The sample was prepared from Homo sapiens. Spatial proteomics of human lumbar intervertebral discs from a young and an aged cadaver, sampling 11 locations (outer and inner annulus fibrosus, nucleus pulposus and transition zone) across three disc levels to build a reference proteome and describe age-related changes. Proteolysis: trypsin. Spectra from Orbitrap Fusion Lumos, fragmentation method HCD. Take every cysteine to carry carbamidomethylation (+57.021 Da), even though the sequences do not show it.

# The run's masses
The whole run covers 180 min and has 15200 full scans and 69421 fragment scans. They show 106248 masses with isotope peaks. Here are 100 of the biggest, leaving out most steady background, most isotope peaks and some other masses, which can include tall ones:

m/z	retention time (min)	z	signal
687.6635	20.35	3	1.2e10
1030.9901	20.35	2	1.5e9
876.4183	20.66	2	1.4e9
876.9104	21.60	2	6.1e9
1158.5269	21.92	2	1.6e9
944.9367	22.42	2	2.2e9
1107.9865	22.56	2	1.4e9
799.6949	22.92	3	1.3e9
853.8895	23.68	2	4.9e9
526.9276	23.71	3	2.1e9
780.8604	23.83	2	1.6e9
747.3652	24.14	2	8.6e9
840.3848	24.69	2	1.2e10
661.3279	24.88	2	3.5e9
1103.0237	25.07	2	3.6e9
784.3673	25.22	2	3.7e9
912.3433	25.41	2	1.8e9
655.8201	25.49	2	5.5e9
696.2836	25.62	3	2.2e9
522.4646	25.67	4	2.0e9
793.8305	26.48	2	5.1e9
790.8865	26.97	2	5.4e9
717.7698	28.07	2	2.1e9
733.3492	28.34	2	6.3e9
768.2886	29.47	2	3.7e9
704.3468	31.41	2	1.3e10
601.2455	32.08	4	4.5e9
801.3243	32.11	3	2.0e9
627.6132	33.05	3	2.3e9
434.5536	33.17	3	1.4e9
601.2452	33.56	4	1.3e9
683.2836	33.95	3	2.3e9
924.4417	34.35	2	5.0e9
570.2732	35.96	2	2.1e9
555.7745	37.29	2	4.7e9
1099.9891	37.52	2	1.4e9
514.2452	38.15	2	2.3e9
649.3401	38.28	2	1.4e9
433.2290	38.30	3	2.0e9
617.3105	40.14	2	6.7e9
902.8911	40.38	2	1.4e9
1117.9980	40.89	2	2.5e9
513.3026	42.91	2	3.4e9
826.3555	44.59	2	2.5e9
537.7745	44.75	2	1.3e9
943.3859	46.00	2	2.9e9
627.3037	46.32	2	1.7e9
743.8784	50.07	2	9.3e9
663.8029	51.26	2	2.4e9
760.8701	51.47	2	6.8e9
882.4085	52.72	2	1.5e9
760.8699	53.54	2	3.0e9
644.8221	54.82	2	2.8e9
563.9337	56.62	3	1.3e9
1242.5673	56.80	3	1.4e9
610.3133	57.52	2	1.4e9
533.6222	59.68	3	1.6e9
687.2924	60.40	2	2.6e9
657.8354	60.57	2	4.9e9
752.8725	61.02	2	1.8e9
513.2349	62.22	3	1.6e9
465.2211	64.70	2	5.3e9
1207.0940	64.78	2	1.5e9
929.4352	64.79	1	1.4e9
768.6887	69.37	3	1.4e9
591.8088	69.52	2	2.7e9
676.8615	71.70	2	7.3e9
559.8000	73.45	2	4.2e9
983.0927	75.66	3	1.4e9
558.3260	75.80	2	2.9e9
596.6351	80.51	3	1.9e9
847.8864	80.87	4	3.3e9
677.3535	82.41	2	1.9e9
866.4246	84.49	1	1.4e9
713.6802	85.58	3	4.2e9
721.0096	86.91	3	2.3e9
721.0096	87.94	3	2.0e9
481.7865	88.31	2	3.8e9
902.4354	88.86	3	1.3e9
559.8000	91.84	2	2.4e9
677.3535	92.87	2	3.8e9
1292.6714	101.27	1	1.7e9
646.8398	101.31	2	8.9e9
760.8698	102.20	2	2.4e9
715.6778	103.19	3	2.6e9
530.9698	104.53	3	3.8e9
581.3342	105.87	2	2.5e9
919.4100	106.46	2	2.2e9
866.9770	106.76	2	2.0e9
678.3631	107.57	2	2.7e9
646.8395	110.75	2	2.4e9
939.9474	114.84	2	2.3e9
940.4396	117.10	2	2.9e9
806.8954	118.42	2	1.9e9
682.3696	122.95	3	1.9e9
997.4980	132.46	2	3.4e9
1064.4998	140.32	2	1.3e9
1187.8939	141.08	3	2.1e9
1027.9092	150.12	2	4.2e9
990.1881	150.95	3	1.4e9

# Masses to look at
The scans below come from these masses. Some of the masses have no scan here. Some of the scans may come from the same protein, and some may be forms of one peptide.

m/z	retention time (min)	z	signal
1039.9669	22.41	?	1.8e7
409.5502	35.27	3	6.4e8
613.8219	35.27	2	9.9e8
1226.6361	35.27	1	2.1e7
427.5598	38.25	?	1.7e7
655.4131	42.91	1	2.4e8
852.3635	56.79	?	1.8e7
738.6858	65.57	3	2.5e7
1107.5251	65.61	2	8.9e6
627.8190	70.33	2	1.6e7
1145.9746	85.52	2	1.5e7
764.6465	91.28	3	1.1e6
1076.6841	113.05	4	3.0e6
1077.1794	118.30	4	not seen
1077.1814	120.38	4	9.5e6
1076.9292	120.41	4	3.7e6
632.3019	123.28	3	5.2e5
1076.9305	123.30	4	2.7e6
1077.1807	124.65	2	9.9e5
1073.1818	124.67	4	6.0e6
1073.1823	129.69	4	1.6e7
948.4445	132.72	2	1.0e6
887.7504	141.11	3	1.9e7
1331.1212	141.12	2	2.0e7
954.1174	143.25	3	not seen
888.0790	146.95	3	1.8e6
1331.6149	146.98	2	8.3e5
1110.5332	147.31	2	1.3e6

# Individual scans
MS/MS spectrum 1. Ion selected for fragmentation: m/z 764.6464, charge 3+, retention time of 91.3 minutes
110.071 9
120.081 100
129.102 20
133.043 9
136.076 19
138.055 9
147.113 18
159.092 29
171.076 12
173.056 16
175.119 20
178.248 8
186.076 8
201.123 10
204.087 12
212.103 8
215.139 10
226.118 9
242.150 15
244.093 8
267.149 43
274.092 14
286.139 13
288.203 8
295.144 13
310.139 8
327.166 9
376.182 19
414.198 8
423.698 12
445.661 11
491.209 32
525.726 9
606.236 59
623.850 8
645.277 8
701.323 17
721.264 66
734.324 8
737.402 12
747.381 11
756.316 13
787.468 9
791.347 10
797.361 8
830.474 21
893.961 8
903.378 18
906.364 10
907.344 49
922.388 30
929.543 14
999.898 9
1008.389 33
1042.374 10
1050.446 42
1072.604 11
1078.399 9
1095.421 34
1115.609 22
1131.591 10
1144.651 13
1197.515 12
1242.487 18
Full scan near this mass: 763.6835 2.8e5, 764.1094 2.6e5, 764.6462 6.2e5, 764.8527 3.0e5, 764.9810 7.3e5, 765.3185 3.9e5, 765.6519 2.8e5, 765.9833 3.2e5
Explained peaks: {"y1": 147.113, "y3": 376.182, "y4": 491.209, "y5": 606.236, "y6": 721.264, "y7": 907.344, "y8": 1008.389, "y9": 1095.421, "y10": 1242.487, "b2": 295.144, "b6": 734.324, "b7": 791.347, "b8": 922.388, "b9": 1050.446, "b9++": 525.726, "b10": 1197.515, "y1-H2O": 129.102, "y7-NH3++": 445.661, "y9-NH3": 1078.399, "a2": 267.149, "imm. H": 110.071, "imm. F": 120.081, "imm. W": 159.092}
Top hit: FFTSHNGMQFSTWDN(+0.98)DNDK
Probability: 0.99
Runners-up: n/a
From: Fibrinogen gamma chain (FGG, P02679)

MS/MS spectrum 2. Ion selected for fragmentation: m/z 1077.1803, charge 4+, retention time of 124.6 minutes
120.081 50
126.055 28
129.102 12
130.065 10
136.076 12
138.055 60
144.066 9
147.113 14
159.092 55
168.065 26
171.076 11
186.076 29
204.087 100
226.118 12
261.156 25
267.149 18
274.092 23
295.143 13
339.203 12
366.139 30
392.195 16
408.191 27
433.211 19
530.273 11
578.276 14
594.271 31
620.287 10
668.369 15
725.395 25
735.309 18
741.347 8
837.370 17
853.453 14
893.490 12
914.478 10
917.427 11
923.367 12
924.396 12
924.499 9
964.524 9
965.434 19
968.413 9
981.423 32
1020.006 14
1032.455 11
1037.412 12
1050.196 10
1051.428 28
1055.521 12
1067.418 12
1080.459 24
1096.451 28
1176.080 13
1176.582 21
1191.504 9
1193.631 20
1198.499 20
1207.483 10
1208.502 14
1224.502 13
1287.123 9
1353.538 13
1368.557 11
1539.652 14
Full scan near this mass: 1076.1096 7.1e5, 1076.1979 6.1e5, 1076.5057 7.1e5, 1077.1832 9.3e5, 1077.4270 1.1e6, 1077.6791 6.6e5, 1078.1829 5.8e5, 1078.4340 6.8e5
Explained peaks: {"y1": 147.113, "y2": 261.156, "y3": 408.191, "y4": 594.271, "y6": 837.370, "y7": 924.396, "y8": 981.423, "y9": 1096.451, "y10": 1224.502, "y11": 1353.538, "y18++": 1080.459, "b2": 295.143, "b5": 620.287, "b6": 735.309, "b8": 923.367, "b9": 1051.428, "b10": 1198.499, "y1-H2O": 129.102, "y4-CH4SO": 530.273, "y8-CH4SO": 917.427, "y9-CH4SO": 1032.455, "y10-NH3": 1207.483, "b12-H2O": 1368.557, "a2": 267.149, "imm. F": 120.081, "imm. W": 159.092}
Top hit: FFTSHN(+0.98)GMQFSTWDNDNDKFEGNCAEQDGSGWWM(+15.99)NK selected as M+1
Probability: 0.75
Runners-up: n/a
From: Fibrinogen gamma chain (FGG, P02679), if the peptide is right

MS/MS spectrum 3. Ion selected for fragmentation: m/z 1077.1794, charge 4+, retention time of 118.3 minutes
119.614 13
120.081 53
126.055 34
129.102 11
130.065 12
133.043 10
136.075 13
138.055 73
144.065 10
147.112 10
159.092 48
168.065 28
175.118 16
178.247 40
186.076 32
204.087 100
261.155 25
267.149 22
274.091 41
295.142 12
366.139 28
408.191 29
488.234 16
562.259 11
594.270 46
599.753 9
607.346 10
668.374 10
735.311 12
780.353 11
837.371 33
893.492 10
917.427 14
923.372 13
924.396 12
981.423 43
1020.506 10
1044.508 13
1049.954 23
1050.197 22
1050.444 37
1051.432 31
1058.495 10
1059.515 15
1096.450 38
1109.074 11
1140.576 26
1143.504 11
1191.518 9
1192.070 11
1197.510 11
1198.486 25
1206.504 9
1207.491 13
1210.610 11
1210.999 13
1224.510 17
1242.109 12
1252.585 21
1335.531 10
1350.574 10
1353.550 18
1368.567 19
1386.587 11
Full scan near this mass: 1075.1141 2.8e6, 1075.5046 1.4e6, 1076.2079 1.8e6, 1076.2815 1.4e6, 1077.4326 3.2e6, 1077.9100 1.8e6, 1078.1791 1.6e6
Explained peaks: {"y1": 147.112, "y2": 261.155, "y3": 408.191, "y4": 594.270, "y5": 780.353, "y6": 837.371, "y7": 924.396, "y8": 981.423, "y9": 1096.450, "y10": 1224.510, "y11": 1353.550, "b2": 295.142, "b6": 735.311, "b8": 923.372, "b9": 1051.432, "b10": 1198.486, "b10++": 599.753, "b12": 1386.587, "b20++": 1210.999, "y1-H2O": 129.102, "y8-CH4SO": 917.427, "y10-H2O": 1206.504, "y10-NH3": 1207.491, "y11-H2O": 1335.531, "b12-H2O": 1368.567, "a2": 267.149, "imm. F": 120.081, "imm. C(cam)": 133.043, "imm. W": 159.092}
Top hit: FFTSHN(+0.98)GMQFSTWDNDNDKFEGNCAEQDGSGWWM(+15.99)NK selected as M+1
Probability: 0.60
Runners-up: FFTSHN(+0.98)GMQFSTWDNDNDKFEGN(+0.98)CAEQDGSGWWM(+15.99)NK, 0.20
From: Fibrinogen gamma chain (FGG, P02679), if the peptide is right

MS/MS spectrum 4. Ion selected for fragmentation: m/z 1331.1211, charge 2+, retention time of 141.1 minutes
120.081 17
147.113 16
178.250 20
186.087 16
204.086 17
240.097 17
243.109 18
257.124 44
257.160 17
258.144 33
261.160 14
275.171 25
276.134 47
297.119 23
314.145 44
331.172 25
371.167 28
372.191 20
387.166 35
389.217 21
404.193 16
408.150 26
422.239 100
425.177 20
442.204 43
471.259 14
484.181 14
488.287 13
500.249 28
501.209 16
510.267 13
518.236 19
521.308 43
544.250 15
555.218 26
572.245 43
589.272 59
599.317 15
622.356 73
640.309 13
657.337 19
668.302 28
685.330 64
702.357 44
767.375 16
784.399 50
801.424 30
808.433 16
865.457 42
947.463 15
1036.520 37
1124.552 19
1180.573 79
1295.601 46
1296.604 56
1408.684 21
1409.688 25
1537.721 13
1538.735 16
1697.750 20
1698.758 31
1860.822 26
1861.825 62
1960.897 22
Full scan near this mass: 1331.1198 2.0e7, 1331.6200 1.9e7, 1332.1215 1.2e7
Explained peaks: {"y1": 147.113, "y2": 275.171, "y3": 422.239, "y4": 521.308, "y5": 622.356, "y6": 808.433, "y7": 865.457, "y9": 1036.520, "y11": 1180.573, "y12": 1295.601, "y13": 1408.684, "y14": 1537.721, "y15": 1697.750, "y16": 1860.822, "b2": 186.087, "b3": 314.145, "b4": 442.204, "b5": 589.272, "b6": 702.357, "b7": 801.424, "y2-H2O": 257.160, "y2-NH3": 258.144, "b3-NH3": 297.119, "b4-NH3": 425.177, "b5-NH3": 572.245, "b6-NH3": 685.330, "b7-NH3": 784.399, "b8-NH3": 947.463, "int NQ": 243.109, "int QQ": 257.124, "int FL": 261.160, "int QF": 276.134, "int NQQ": 371.167, "int QFL": 389.217, "int QQF": 404.193, "int QFLV": 488.287, "int NQQF": 518.236, "imm. F": 120.081, "y12 M+1": 1296.604, "y13 M+1": 1409.688, "y14 M+1": 1538.735, "y15 M+1": 1698.758}
Top hit: ANQQFLVYCEIDGSGNGWTVFQK
Probability: 0.99
Runners-up: n/a
From: Fibrinogen gamma chain (FGG, P02679)

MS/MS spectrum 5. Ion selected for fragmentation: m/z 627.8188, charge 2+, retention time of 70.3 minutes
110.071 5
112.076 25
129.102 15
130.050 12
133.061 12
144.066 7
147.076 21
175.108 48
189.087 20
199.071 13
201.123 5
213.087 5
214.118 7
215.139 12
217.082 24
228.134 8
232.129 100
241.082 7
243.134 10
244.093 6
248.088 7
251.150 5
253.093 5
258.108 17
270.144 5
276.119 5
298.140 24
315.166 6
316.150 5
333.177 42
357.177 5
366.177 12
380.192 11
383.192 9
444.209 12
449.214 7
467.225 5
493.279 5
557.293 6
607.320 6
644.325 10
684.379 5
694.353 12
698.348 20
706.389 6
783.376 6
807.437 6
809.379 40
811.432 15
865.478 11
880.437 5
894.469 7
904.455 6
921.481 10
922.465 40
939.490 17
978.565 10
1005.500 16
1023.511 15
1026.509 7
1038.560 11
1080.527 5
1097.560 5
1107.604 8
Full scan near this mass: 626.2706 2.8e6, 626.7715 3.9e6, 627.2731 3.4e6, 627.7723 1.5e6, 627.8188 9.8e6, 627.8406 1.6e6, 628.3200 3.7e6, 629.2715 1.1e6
Explained peaks: -
Top hit: none found

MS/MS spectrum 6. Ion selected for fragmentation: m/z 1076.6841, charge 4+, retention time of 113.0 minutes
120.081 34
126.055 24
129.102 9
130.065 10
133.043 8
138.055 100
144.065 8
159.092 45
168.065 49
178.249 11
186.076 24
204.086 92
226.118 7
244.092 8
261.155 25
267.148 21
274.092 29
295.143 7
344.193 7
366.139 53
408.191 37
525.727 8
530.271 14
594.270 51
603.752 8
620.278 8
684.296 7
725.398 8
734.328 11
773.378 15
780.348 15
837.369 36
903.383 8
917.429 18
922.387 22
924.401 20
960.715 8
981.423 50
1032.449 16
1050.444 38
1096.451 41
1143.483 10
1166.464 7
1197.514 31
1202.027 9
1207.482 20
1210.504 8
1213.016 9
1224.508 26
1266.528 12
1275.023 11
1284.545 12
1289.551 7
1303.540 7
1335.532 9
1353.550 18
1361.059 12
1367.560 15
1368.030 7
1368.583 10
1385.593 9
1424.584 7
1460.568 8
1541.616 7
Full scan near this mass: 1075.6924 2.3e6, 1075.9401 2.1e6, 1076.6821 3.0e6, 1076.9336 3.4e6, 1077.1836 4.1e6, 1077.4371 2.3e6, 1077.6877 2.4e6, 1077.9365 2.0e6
Relative to scan 1, this peptide measures about 2011.79 Da heavier. Recurring here: that scan's b2, b6, b8, b9, b9++ and b10.
Explained peaks: {"y2": 261.155, "y3": 408.191, "y4": 594.270, "y5": 780.348, "y6": 837.369, "y7": 924.401, "y8": 981.423, "y9": 1096.451, "y10": 1224.508, "y11": 1353.550, "y12": 1424.584, "b2": 295.143, "b5": 620.278, "b6": 734.328, "b8": 922.387, "b9": 1050.444, "b9++": 525.727, "b10": 1197.514, "b11": 1284.545, "b12": 1385.593, "b20++": 1210.504, "b21++": 1275.023, "b22++": 1303.540, "b24+++": 960.715, "y1-H2O": 129.102, "y3-CH4SO": 344.193, "y4-CH4SO": 530.271, "y8-CH4SO": 917.429, "y9-CH4SO": 1032.449, "y10-NH3": 1207.482, "y10-H2O++": 603.752, "y11-CH4SO": 1289.551, "y11-H2O": 1335.532, "b11-H2O": 1266.528, "b12-H2O++": 684.296, "a2": 267.148, "int QD": 244.092, "imm. F": 120.081, "imm. C(cam)": 133.043, "imm. W": 159.092}
Top hit: FFTSHNGMQFSTWDNDNDKFEGNCAEQDGSGWWM(+15.99)NK
Probability: 0.99
Runners-up: n/a
From: Fibrinogen gamma chain (FGG, P02679)

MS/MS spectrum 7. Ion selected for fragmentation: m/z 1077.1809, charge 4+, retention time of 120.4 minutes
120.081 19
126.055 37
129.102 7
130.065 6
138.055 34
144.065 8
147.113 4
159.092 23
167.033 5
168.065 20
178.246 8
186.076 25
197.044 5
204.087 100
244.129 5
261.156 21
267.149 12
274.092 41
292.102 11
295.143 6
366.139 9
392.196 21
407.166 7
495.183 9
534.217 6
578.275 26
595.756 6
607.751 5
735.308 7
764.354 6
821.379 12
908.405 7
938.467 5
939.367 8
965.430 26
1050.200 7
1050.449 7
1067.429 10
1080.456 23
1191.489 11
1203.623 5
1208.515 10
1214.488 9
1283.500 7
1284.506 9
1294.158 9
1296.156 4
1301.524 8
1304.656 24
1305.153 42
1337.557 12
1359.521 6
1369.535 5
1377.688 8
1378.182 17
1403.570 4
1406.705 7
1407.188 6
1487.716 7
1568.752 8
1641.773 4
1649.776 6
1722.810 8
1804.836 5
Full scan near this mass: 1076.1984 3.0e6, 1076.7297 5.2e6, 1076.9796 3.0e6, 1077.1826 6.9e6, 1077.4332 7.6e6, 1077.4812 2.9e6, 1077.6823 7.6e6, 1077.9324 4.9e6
Explained peaks: {"y1": 147.113, "y2": 261.156, "y3": 392.196, "y4": 578.275, "y5": 764.354, "y6": 821.379, "y7": 908.405, "y8": 965.430, "y9": 1080.456, "y10": 1208.515, "y11": 1337.557, "b2": 295.143, "b6": 735.308, "b8": 939.367, "b9": 1067.429, "b9++": 534.217, "b10": 1214.488, "b10++": 607.751, "b11": 1301.524, "y1-H2O": 129.102, "y2-NH3": 244.129, "y10-NH3": 1191.489, "y10-H2O++": 595.756, "b11-NH3": 1284.506, "a2": 267.149, "imm. F": 120.081, "imm. W": 159.092}
Top hit: FFTSHN(+0.98)GM(+15.99)QFSTWDNDNDKFEGNCAEQDGSGWWMNK selected as M+1
Probability: 0.35
Runners-up: FFTSHN(+0.98)GM(+15.99)QFSTWDNDNDKFEGN(+0.98)CAEQDGSGWWMNK, 0.20; FFTSHN(+0.98)GM(+15.99)QFSTWDN(+0.98)DNDKFEGNCAEQDGSGWWMNK, 0.15; FFTSHN(+0.98)GM(+15.99)QFSTWDNDN(+0.98)DKFEGNCAEQDGSGWWMNK, 0.15
From: Fibrinogen gamma chain (FGG, P02679)

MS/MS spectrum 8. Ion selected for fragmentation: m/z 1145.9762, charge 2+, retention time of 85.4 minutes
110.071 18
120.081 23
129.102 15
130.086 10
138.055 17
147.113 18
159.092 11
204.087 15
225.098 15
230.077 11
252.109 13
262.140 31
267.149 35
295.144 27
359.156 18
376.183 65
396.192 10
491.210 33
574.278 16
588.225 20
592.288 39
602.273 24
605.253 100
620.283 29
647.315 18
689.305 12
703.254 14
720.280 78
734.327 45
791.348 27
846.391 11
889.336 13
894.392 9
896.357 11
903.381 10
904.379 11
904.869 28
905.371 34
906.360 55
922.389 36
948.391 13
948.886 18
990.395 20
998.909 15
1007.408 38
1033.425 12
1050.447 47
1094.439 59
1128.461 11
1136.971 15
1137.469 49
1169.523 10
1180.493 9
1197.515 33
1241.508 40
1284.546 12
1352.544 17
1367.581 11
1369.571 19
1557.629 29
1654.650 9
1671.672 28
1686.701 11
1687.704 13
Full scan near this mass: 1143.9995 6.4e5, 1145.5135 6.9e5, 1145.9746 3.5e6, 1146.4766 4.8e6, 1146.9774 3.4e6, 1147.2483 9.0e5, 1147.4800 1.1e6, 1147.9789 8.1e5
Against scan 1, the neutral mass is about 0.98 Da lighter. Shared peaks include scan 1's b6, b7, b8, b9, b10, y1, y3 and y4. Shifted by that mass: scan 1's y5 to 605.253, y6 to 720.280, y7 to 906.360, y8 to 1007.408, y9 to 1094.439.
Explained peaks: {"y1": 147.113, "y2": 262.140, "y3": 376.183, "y4": 491.210, "y5": 605.253, "y6": 720.280, "y7": 906.360, "y8": 1007.408, "y9": 1094.439, "y10": 1241.508, "y11": 1369.571, "y13": 1557.629, "y14": 1671.672, "y15++": 904.869, "y16++": 948.391, "y17++": 998.909, "b2": 295.144, "b3": 396.192, "b5": 620.283, "b6": 734.327, "b7": 791.348, "b8": 922.389, "b9": 1050.447, "b10": 1197.515, "b11": 1284.546, "b14": 1686.701, "y1-H2O": 129.102, "y1-NH3": 130.086, "y3-NH3": 359.156, "y5-NH3": 588.225, "y6-NH3": 703.254, "y7-NH3": 889.336, "y11-NH3": 1352.544, "y14-NH3": 1654.650, "y15-NH3++": 896.357, "b5-H2O": 602.273, "b8-H2O": 904.379, "b9-NH3": 1033.425, "b10-NH3": 1180.493, "b12-H2O": 1367.581, "a2": 267.149, "a5": 592.288, "a8": 894.392, "a10": 1169.523, "precursor-H2O++": 1136.971, "precursor-NH3++": 1137.469, "int SH": 225.098, "int DN": 230.077, "int HN": 252.109, "imm. H": 110.071, "imm. F": 120.081, "imm. W": 159.092, "y15++ M+1": 905.371, "y16++ M+1": 948.886, "b14 M+1": 1687.704}
Top hit: FFTSHNGMQFSTWDNDNDK
Probability: 0.99
Runners-up: n/a
From: Fibrinogen gamma chain (FGG, P02679)

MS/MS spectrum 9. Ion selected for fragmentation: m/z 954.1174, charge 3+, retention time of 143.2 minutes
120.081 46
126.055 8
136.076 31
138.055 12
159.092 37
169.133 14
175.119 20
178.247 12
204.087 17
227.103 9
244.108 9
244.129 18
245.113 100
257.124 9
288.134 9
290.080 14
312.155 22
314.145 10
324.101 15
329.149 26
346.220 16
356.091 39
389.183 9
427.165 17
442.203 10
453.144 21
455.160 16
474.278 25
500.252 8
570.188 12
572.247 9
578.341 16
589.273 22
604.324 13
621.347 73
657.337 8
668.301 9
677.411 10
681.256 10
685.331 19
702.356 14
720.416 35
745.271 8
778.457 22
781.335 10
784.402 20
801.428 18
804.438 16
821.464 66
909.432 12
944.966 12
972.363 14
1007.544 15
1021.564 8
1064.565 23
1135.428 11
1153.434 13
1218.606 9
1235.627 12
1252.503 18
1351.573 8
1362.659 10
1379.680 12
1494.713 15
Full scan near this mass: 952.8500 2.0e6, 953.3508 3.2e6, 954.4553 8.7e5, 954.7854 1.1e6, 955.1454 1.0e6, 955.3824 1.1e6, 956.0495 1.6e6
Compared with scan 4, the neutral mass is about 199.10 Da heavier. Recurring here: scan 4's b3, b4, b5, b6 and b7. Shifted by that mass: that scan's y1 to 346.220 (y2 here), y2 to 474.278 (y3 here), y3 to 621.347 (y4 here), y4 to 720.416 (y5 here), y5 to 821.464 (y6 here).
Explained peaks: {"y1": 175.119, "y2": 346.220, "y3": 474.278, "y4": 621.347, "y5": 720.416, "y6": 821.464, "y7": 1007.544, "y8": 1064.565, "y10": 1235.627, "y12": 1379.680, "y13": 1494.713, "b3": 314.145, "b4": 442.203, "b5": 589.273, "b6": 702.356, "b7": 801.428, "y4-NH3": 604.324, "y6-NH3": 804.438, "y10-NH3": 1218.606, "y12-NH3": 1362.659, "b5-NH3": 572.247, "b6-NH3": 685.331, "b7-NH3": 784.402, "int GW": 244.108, "int QQ": 257.124, "int WT": 288.134, "int CE": 290.080, "int YC": 324.101, "int YCE": 453.144, "imm. F": 120.081, "imm. Y": 136.076, "imm. W": 159.092}
Top hit: ANQQFLVYCEIDGSGNGWTVFQK(+43.01)R
Probability: 0.90
Runners-up: n/a
From: Fibrinogen gamma chain (FGG, P02679)

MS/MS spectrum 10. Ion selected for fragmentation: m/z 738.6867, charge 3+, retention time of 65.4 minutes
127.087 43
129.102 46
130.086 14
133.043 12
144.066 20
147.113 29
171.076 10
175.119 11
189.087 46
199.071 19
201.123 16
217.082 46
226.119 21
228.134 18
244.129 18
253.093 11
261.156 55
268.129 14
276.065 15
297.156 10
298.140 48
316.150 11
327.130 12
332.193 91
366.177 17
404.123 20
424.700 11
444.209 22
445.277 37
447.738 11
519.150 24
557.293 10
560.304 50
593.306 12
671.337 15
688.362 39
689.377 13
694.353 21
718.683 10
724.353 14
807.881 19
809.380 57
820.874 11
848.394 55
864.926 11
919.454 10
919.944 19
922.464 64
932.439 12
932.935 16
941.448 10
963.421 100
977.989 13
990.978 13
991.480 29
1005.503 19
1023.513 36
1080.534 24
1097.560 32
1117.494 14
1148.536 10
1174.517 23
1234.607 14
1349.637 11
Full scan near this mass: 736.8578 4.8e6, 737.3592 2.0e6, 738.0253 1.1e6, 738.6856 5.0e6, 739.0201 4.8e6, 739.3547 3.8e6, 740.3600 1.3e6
Explained peaks: {"y1": 147.113, "y2": 261.156, "y3": 332.193, "y4": 445.277, "y5": 560.304, "y6": 688.362, "y7": 848.394, "y7++": 424.700, "y8": 963.421, "b2": 217.082, "b3": 316.150, "b4": 444.209, "b5": 557.293, "b6": 694.353, "b7": 809.380, "b8": 922.464, "b9": 1023.513, "b10": 1080.534, "y1-H2O": 129.102, "y1-NH3": 130.086, "y2-NH3": 244.129, "y6-NH3": 671.337, "y9-NH3": 1117.494, "y10-NH3": 1174.517, "y14-NH3++": 820.874, "y16-NH3++": 941.448, "y17-NH3++": 990.978, "b2-H2O": 199.071, "b3-H2O": 298.140, "b9-H2O": 1005.503, "b11-NH3": 1234.607, "b12-NH3": 1349.637, "b16-H2O++": 932.935, "a2": 189.087, "int TV": 201.123, "int VQ": 228.134, "int HD": 253.093, "int DC": 276.065, "int IHD": 366.177, "int DCQ": 404.123, "int DCQD": 519.150, "imm. C(cam)": 133.043, "y17-NH3++ M+1": 991.480}
Top hit: DTVQIHDITGK(+43.01)DCQDIANK
Probability: 0.90
Runners-up: n/a
From: Fibrinogen gamma chain (FGG, P02679)

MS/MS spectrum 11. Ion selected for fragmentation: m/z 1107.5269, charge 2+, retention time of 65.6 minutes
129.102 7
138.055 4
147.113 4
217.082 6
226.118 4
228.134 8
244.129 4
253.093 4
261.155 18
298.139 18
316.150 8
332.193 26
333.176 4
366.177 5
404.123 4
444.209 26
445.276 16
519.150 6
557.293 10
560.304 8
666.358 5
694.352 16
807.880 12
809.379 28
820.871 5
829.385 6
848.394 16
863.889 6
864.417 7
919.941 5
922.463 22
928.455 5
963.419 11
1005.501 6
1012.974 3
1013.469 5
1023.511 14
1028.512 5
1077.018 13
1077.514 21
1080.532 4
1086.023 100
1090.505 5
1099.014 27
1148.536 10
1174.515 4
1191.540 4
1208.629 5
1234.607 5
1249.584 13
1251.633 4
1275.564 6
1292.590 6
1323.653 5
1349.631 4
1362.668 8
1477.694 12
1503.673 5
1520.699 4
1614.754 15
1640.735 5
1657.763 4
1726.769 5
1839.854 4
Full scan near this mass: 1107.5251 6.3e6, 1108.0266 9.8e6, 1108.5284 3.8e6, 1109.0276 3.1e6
Same neutral mass as scan 10, at another charge and at about the same time. The peaks in common include scan 10's b10, y1, y2, y3, y4, y5, y7 and y8.
Explained peaks: {"y1": 147.113, "y2": 261.155, "y3": 332.193, "y4": 445.276, "y5": 560.304, "y7": 848.394, "y8": 963.419, "y10": 1191.540, "y11": 1292.590, "y13": 1520.699, "y14": 1657.763, "y14++": 829.385, "b2": 217.082, "b3": 316.150, "b4": 444.209, "b5": 557.293, "b6": 694.352, "b7": 809.379, "b8": 922.463, "b9": 1023.511, "b10": 1080.532, "b11": 1251.633, "y1-H2O": 129.102, "y2-NH3": 244.129, "y10-NH3": 1174.515, "y11-NH3": 1275.564, "y13-NH3": 1503.673, "y14-NH3": 1640.735, "y14-NH3++": 820.871, "b3-H2O": 298.139, "b9-H2O": 1005.501, "b11-NH3": 1234.607, "b12-NH3": 1349.631, "a6": 666.358, "precursor-NH3++": 1099.014, "int VQ": 228.134, "int HD": 253.093, "int IHD": 366.177, "int DCQ": 404.123, "int DCQD": 519.150}
Top hit: DTVQIHDITGK(+43.01)DCQDIANK
Probability: 0.90
Runners-up: n/a
From: Fibrinogen gamma chain (FGG, P02679)

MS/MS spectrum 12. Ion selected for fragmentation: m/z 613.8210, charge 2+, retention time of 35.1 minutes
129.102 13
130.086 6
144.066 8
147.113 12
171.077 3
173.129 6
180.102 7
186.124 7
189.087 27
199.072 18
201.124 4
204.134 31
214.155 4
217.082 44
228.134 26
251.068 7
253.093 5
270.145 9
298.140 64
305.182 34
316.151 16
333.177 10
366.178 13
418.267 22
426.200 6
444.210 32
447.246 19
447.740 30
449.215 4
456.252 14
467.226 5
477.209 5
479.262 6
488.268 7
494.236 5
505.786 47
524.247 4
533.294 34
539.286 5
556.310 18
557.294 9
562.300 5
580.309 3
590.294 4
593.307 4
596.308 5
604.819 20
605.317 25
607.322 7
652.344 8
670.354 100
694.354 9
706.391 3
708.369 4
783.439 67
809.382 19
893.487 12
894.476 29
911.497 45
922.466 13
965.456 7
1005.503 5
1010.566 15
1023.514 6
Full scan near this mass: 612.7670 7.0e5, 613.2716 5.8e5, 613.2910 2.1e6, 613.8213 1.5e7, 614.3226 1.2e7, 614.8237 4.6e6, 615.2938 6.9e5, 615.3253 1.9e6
Against scan 10, the neutral mass is about 987.41 Da lighter. Recurring here: scan 10's b3, b4, b5, b6, b7, b8, b9 and y1.
Explained peaks: {"y1": 147.113, "y2": 204.134, "y3": 305.182, "y4": 418.267, "y5": 533.294, "y6": 670.354, "y7": 783.439, "y8": 911.497, "y8++": 456.252, "y9": 1010.566, "y9++": 505.786, "y10++": 556.310, "b2": 217.082, "b3": 316.151, "b4": 444.210, "b5": 557.294, "b6": 694.354, "b7": 809.382, "b8": 922.466, "b9": 1023.514, "y1-H2O": 129.102, "y1-NH3": 130.086, "y2-H2O": 186.124, "y6-H2O": 652.344, "y8-H2O": 893.487, "y8-NH3": 894.476, "y8-H2O++": 447.246, "y8-NH3++": 447.740, "b2-H2O": 199.072, "b3-H2O": 298.140, "b4-H2O": 426.200, "b5-H2O": 539.286, "b9-H2O": 1005.503, "a2": 189.087, "precursor-H2O++": 604.819, "int TV-CO": 173.129, "int TV": 201.124, "int VQ": 228.134, "int HD": 253.093, "int IHD": 366.178, "int HDIT": 467.226, "int IHDI": 479.262, "int QIHD": 494.236, "precursor-H2O++ M+1": 605.317}
Top hit: DTVQIHDITGK
Probability: 0.99
Runners-up: n/a
From: Fibrinogen gamma chain (FGG, P02679)

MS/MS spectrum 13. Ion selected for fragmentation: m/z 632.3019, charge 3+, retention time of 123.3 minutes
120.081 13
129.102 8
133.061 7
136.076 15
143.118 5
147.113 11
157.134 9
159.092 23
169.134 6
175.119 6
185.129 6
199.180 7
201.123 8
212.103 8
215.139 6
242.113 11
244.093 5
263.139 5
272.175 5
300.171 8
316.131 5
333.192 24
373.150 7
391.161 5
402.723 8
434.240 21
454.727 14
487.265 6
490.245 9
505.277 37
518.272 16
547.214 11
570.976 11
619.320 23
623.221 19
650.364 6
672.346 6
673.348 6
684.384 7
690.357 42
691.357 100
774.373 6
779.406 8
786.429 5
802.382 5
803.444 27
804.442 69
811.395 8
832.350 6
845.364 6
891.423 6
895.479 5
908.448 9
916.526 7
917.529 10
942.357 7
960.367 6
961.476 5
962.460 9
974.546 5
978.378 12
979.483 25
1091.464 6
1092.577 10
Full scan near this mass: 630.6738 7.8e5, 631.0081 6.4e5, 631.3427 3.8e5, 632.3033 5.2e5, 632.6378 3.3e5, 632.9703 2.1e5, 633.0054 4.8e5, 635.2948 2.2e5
Explained peaks: {"y1": 147.113, "y2": 333.192, "y3": 434.240, "y4": 505.277, "y5": 691.357, "y6": 804.442, "y6++": 402.723, "y7": 917.529, "y8": 974.546, "b10": 978.378, "b11": 1091.464, "y1-H2O": 129.102, "y4-H2O": 487.265, "y5-H2O": 673.348, "y6-H2O": 786.429, "b3-H2O": 242.113, "b10-H2O": 960.367, "int PN": 212.103, "int IW-CO": 272.175, "int IW": 300.171, "int PNGYD": 547.214, "imm. Y": 136.076, "imm. W": 159.092}
Top hit: ASTPNGYDN(+0.98)GIIWATWK
Probability: 0.50
Runners-up: ASTPN(+0.98)GYDNGIIWATWK, 0.45
From: Fibrinogen gamma chain (FGG, P02679)

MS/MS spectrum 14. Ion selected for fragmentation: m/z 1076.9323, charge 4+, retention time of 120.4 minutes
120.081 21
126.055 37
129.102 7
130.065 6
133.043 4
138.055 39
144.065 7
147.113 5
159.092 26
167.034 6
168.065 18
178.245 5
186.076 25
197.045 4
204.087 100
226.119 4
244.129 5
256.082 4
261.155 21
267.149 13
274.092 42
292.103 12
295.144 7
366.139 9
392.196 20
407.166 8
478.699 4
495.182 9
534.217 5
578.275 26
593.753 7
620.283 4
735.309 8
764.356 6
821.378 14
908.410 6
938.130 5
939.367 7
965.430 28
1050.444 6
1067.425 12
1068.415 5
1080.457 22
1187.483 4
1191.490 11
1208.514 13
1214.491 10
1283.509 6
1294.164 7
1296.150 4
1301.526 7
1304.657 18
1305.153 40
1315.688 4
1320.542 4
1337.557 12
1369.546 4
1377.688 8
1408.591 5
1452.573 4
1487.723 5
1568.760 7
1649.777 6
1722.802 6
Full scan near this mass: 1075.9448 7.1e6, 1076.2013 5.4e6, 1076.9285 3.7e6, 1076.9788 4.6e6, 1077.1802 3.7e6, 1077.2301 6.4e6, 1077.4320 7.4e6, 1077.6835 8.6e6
Relative to scan 6, the neutral mass is about 0.99 Da heavier. The peaks in common include that scan's b2, b5 and y2. Moved by the same mass: scan 6's b6 to 735.309.
Explained peaks: {"y1": 147.113, "y2": 261.155, "y3": 392.196, "y4": 578.275, "y5": 764.356, "y6": 821.378, "y7": 908.410, "y8": 965.430, "y9": 1080.457, "y10": 1208.514, "y11": 1337.557, "y12": 1408.591, "b2": 295.144, "b5": 620.283, "b6": 735.309, "b8": 939.367, "b9": 1067.425, "b9++": 534.217, "b10": 1214.491, "b11": 1301.526, "b21++": 1283.509, "y1-H2O": 129.102, "y2-NH3": 244.129, "y10-NH3": 1191.490, "y11-NH3": 1320.542, "a2": 267.149, "imm. F": 120.081, "imm. C(cam)": 133.043, "imm. W": 159.092}
Top hit: FFTSHN(+0.98)GM(+15.99)QFSTWDNDNDKFEGNCAEQDGSGWWMNK
Probability: 0.98
Runners-up: n/a
From: Fibrinogen gamma chain (FGG, P02679)

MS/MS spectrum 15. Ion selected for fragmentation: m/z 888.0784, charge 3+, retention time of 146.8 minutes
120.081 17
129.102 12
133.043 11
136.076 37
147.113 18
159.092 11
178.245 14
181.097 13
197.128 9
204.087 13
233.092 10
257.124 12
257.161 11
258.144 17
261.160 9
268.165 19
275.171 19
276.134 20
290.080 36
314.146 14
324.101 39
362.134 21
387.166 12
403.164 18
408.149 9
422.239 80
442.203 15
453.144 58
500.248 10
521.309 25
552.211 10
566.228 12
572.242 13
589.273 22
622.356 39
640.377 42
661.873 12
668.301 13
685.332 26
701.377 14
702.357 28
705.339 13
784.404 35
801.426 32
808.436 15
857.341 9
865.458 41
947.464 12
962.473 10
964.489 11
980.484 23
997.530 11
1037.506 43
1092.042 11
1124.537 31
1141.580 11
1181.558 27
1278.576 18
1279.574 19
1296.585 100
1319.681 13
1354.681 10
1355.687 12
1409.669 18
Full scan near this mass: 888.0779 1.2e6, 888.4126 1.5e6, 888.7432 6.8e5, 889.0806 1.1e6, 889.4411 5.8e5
Against scan 4, the neutral mass is about 0.99 Da heavier. The peaks in common include that scan's b7, y1, y2, y3, y4, y5, y6 and y7. Moved by the same mass: that scan's y9 to 1037.506, y11 to 1181.558, y12 to 1296.585, y13 to 1409.669.
Explained peaks: {"y1": 147.113, "y2": 275.171, "y3": 422.239, "y4": 521.309, "y4++": 261.160, "y5": 622.356, "y6": 808.436, "y7": 865.458, "y8": 980.484, "y9": 1037.506, "y11": 1181.558, "y12": 1296.585, "y13": 1409.669, "y13++": 705.339, "b3": 314.146, "b4": 442.203, "b5": 589.273, "b6": 702.357, "b7": 801.426, "b8": 964.489, "y1-H2O": 129.102, "y2-H2O": 257.161, "y2-NH3": 258.144, "y8-H2O": 962.473, "y12-H2O": 1278.576, "b5-NH3": 572.242, "b6-NH3": 685.332, "b7-NH3": 784.404, "b8-NH3": 947.464, "int QQ": 257.124, "int QF": 276.134, "int CE": 290.080, "int YC": 324.101, "int CEI": 403.164, "int YCE": 453.144, "int VYCE": 552.211, "int YCEI": 566.228, "imm. F": 120.081, "imm. C(cam)": 133.043, "imm. Y": 136.076, "imm. W": 159.092, "y12-H2O M+1": 1279.574}
Top hit: ANQQFLVYCEIDGSGN(+0.98)GWTVFQK
Probability: 0.99
Runners-up: n/a
From: Fibrinogen gamma chain (FGG, P02679)

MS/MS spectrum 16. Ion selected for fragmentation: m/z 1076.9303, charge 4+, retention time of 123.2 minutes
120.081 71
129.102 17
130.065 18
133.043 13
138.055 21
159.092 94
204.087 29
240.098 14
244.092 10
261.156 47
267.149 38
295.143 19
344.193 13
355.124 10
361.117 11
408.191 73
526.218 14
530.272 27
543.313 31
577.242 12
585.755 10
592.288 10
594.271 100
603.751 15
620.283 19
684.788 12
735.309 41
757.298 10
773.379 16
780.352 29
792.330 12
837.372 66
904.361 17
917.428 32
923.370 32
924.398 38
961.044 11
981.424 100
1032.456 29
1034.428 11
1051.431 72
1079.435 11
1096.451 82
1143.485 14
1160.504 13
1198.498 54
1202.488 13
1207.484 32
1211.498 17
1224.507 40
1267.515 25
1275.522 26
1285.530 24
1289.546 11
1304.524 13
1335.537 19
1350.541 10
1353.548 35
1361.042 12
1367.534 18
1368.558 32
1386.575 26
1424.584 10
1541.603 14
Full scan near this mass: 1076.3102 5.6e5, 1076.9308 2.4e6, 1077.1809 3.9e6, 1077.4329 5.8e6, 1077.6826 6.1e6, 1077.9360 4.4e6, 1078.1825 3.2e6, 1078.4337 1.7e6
Same precursor as scan 14, but 3 min later. A modification may sit on another residue here, which would move the fragments between the two sites. The peaks in common include that scan's b2, b5, b6 and y2.
Explained peaks: {"y2": 261.156, "y3": 408.191, "y4": 594.271, "y5": 780.352, "y6": 837.372, "y7": 924.398, "y8": 981.424, "y9": 1096.451, "y10": 1224.507, "y11": 1353.548, "y12": 1424.584, "b2": 295.143, "b5": 620.283, "b6": 735.309, "b7": 792.330, "b8": 923.370, "b9": 1051.431, "b9++": 526.218, "b10": 1198.498, "b11": 1285.530, "b12": 1386.575, "b21++": 1275.522, "b23++": 1361.042, "b24+++": 961.044, "y1-H2O": 129.102, "y3-CH4SO": 344.193, "y4-CH4SO": 530.272, "y4-NH3": 577.242, "y8-CH4SO": 917.428, "y9-CH4SO": 1032.456, "y10-CH4SO": 1160.504, "y10-NH3": 1207.484, "y10-H2O++": 603.751, "y11-CH4SO": 1289.546, "y11-H2O": 1335.537, "b11-H2O": 1267.515, "b12-H2O": 1368.558, "b12-H2O++": 684.788, "b20-NH3++": 1202.488, "a2": 267.149, "a5": 592.288, "int QD": 244.092, "int CAE": 361.117, "imm. F": 120.081, "imm. C(cam)": 133.043, "imm. W": 159.092}
Top hit: FFTSHN(+0.98)GMQFSTWDNDNDKFEGNCAEQDGSGWWM(+15.99)NK
Probability: 0.95
Runners-up: n/a
From: Fibrinogen gamma chain (FGG, P02679)

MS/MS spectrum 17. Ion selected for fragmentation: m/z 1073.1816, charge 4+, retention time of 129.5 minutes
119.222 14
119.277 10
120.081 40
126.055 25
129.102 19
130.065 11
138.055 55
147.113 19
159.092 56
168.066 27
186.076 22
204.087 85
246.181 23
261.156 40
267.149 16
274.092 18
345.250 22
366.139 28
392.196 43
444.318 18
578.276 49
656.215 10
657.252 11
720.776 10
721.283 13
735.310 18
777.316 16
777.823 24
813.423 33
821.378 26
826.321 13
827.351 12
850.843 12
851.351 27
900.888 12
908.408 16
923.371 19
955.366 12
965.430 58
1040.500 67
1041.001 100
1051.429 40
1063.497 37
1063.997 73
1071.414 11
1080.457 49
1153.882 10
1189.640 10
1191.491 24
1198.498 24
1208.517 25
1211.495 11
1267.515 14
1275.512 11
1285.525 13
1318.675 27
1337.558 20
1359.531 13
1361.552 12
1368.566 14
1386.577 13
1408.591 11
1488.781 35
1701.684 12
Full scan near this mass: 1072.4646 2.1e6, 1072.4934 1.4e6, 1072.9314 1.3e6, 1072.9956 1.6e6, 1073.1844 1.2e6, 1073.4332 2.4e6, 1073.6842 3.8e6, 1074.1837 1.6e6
Explained peaks: {"y1": 147.113, "y2": 261.156, "y3": 392.196, "y4": 578.276, "y6": 821.378, "y7": 908.408, "y8": 965.430, "y9": 1080.457, "y10": 1208.517, "y11": 1337.558, "y12": 1408.591, "y23++": 1359.531, "b6": 735.310, "b8": 923.371, "b9": 1051.429, "b10": 1198.498, "b11": 1285.525, "b12": 1386.577, "b21++": 1275.512, "b23++": 1361.552, "y1-H2O": 129.102, "y10-NH3": 1191.491, "b11-H2O": 1267.515, "b12-H2O": 1368.566, "b13-H2O++": 777.823, "a2": 267.149, "imm. F": 120.081, "imm. W": 159.092}
Top hit: FFTSHN(+0.98)GMQFSTWDNDNDKFEGN(+0.98)CAEQDGSGWWMNK
Probability: 0.30
Runners-up: FFTSHN(+0.98)GMQFSTWDN(+0.98)DNDKFEGNCAEQDGSGWWMNK, 0.25; FFTSHN(+0.98)GMQFSTWDNDN(+0.98)DKFEGNCAEQDGSGWWMNK, 0.20; FFTSHN(+0.98)GMQFSTWDNDNDKFEGNCAEQDGSGWWMNK selected as M+1, 0.20
From: Fibrinogen gamma chain (FGG, P02679)

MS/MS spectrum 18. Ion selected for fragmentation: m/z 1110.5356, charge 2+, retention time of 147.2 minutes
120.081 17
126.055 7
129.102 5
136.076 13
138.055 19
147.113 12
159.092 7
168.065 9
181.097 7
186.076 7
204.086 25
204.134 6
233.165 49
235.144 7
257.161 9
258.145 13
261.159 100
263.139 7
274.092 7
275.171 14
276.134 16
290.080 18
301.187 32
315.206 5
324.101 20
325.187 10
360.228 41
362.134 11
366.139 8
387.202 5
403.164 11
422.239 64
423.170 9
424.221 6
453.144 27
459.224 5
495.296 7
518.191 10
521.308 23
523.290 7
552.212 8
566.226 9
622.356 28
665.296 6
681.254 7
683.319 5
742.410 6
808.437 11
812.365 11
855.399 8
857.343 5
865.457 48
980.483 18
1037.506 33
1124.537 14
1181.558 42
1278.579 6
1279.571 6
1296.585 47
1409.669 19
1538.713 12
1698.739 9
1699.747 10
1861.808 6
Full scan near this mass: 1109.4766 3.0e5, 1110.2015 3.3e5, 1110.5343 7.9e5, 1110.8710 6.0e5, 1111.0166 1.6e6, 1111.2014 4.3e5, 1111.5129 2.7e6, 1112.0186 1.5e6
Relative to scan 4, this peptide measures about 441.17 Da lighter. The peaks in common include scan 4's y1, y2, y3, y4, y5, y6 and y7.
Explained peaks: {"y1": 147.113, "y2": 275.171, "y3": 422.239, "y4": 521.308, "y5": 622.356, "y6": 808.437, "y7": 865.457, "b2": 261.159, "b3": 360.228, "b4": 523.290, "b5": 683.319, "b6": 812.365, "b15": 1699.747, "y1-H2O": 129.102, "y2-H2O": 257.161, "y2-NH3": 258.145, "y12-NH3": 1278.579, "a2": 233.165, "a4": 495.296, "int VY-CO": 235.144, "int VY": 263.139, "int FQ": 276.134, "int CE": 290.080, "int YC": 324.101, "int WTV": 387.202, "int CEI": 403.164, "int VYC": 423.170, "int YCE": 453.144, "int CEID": 518.191, "int VYCE": 552.212, "int YCEI": 566.226, "imm. F": 120.081, "imm. Y": 136.076, "imm. W": 159.092}
Top hit: FLVYCEIDGSGNGWTVFQK
Probability: 0.90
Runners-up: n/a
From: Fibrinogen gamma chain (FGG, P02679)

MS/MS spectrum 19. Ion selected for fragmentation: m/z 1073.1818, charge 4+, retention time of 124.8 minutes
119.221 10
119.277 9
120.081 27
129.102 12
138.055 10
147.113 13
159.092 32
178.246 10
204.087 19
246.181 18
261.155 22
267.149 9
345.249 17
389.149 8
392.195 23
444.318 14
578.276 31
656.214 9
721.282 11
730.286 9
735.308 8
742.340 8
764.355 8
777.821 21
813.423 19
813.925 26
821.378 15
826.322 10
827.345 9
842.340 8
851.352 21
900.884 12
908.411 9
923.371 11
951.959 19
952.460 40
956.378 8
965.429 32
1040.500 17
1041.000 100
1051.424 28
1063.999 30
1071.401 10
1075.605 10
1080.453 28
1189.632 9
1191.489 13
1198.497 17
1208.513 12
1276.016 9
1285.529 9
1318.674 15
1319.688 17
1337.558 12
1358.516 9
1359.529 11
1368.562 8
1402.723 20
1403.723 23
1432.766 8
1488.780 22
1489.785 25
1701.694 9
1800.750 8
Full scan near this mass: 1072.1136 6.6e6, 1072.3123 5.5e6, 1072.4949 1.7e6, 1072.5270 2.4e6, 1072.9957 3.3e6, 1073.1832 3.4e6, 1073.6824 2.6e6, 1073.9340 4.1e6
Explained peaks: {"y1": 147.113, "y2": 261.155, "y3": 392.195, "y4": 578.276, "y5": 764.355, "y6": 821.378, "y7": 908.411, "y8": 965.429, "y9": 1080.453, "y10": 1208.513, "y11": 1337.558, "y23++": 1359.529, "b6": 735.308, "b8": 923.371, "b9": 1051.424, "b10": 1198.497, "b11": 1285.529, "b21++": 1276.016, "y1-H2O": 129.102, "y10-NH3": 1191.489, "b12-H2O": 1368.562, "b13-H2O++": 777.821, "a2": 267.149, "imm. F": 120.081, "imm. W": 159.092}
Top hit: FFTSHN(+0.98)GMQFSTWDN(+0.98)DNDKFEGNCAEQDGSGWWMNK
Probability: 0.35
Runners-up: FFTSHN(+0.98)GMQFSTWDNDN(+0.98)DKFEGNCAEQDGSGWWMNK, 0.30; FFTSHN(+0.98)GMQFSTWDNDNDKFEGNCAEQDGSGWWMNK selected as M+1, 0.20; FFTSHN(+0.98)GMQFSTWDNDNDKFEGN(+0.98)CAEQDGSGWWMNK, 0.10
From: Fibrinogen gamma chain (FGG, P02679)

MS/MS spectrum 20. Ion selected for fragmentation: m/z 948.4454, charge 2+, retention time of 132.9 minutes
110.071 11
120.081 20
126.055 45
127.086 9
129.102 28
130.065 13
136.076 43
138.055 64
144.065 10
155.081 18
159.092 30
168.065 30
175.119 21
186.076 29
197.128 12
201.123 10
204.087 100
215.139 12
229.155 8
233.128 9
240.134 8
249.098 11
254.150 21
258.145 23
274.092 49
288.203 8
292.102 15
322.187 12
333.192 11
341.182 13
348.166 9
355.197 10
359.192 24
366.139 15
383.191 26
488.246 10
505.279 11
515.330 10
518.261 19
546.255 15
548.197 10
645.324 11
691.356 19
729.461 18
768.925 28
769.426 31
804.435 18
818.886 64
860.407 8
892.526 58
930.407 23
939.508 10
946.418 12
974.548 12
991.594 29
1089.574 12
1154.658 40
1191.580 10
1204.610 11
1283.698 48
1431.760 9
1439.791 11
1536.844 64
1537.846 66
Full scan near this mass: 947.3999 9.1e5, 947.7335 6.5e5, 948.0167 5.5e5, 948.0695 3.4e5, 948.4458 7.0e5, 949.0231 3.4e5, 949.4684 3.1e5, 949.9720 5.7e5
Explained peaks: {"y2": 333.192, "y4": 505.279, "y5": 691.356, "y6": 804.435, "y8": 974.548, "y9": 1089.574, "y10": 1204.610, "y14++": 818.886, "y1-H2O": 129.102, "y4-NH3": 488.246, "y15-H2O++": 860.407, "imm. Y": 136.076, "imm. W": 159.092}
Top hit: ASTPN(+0.98)GYDN(+0.98)GIIWATWK
Probability: 0.95
Runners-up: n/a
From: Fibrinogen gamma chain (FGG, P02679)

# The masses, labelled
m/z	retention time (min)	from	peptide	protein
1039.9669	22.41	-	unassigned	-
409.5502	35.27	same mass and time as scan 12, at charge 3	DTVQIHDITGK	FGG
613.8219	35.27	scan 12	DTVQIHDITGK	FGG
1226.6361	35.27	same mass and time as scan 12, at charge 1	DTVQIHDITGK	FGG
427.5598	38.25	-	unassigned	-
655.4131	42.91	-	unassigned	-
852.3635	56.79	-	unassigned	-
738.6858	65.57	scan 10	DTVQIHDITGK(+43.01)DCQDIANK	FGG
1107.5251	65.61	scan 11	DTVQIHDITGK(+43.01)DCQDIANK	FGG
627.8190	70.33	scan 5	unassigned	-
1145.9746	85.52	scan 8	FFTSHNGMQFSTWDNDNDK	FGG
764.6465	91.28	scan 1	FFTSHNGMQFSTWDN(+0.98)DNDK	FGG
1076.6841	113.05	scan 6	FFTSHNGMQFSTWDNDNDKFEGNCAEQDGSGWWM(+15.99)NK	FGG
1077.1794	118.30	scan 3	FFTSHN(+0.98)GMQFSTWDNDNDKFEGNCAEQDGSGWWM(+15.99)NK selected as M+1 (uncertain)	FGG, if the peptide is right
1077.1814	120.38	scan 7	FFTSHN(+0.98)GM(+15.99)QFSTWDNDNDKFEGNCAEQDGSGWWMNK selected as M+1 (modification uncertain)	FGG
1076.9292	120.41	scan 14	FFTSHN(+0.98)GM(+15.99)QFSTWDNDNDKFEGNCAEQDGSGWWMNK	FGG
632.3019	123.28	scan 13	ASTPNGYDN(+0.98)GIIWATWK (site uncertain)	FGG
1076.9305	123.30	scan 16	FFTSHN(+0.98)GMQFSTWDNDNDKFEGNCAEQDGSGWWM(+15.99)NK	FGG
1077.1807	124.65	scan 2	FFTSHN(+0.98)GMQFSTWDNDNDKFEGNCAEQDGSGWWM(+15.99)NK selected as M+1 (uncertain)	FGG, if the peptide is right
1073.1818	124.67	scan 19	FFTSHN(+0.98)GMQFSTWDN(+0.98)DNDKFEGNCAEQDGSGWWMNK (modification uncertain)	FGG
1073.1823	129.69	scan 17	FFTSHN(+0.98)GMQFSTWDNDNDKFEGN(+0.98)CAEQDGSGWWMNK (modification uncertain)	FGG
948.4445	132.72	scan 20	ASTPN(+0.98)GYDN(+0.98)GIIWATWK	FGG
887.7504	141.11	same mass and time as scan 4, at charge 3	ANQQFLVYCEIDGSGNGWTVFQK	FGG
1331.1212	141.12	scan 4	ANQQFLVYCEIDGSGNGWTVFQK	FGG
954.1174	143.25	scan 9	ANQQFLVYCEIDGSGNGWTVFQK(+43.01)R	FGG
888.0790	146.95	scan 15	ANQQFLVYCEIDGSGN(+0.98)GWTVFQK	FGG
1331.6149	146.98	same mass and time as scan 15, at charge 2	ANQQFLVYCEIDGSGN(+0.98)GWTVFQK	FGG
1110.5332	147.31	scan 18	FLVYCEIDGSGNGWTVFQK	FGG

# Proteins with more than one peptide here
- Scans 1, 4, 6, 7, 8, 9, 10, 11, 12, 13, 14, 15, 16, 17, 18, 19 and 20: 8 peptides of Fibrinogen gamma chain (FGG, P02679). These scans cover residues 167-185, 200-223, 329-364 and 383-399 of its 453 residues. Scans 2 and 3 may belong here too.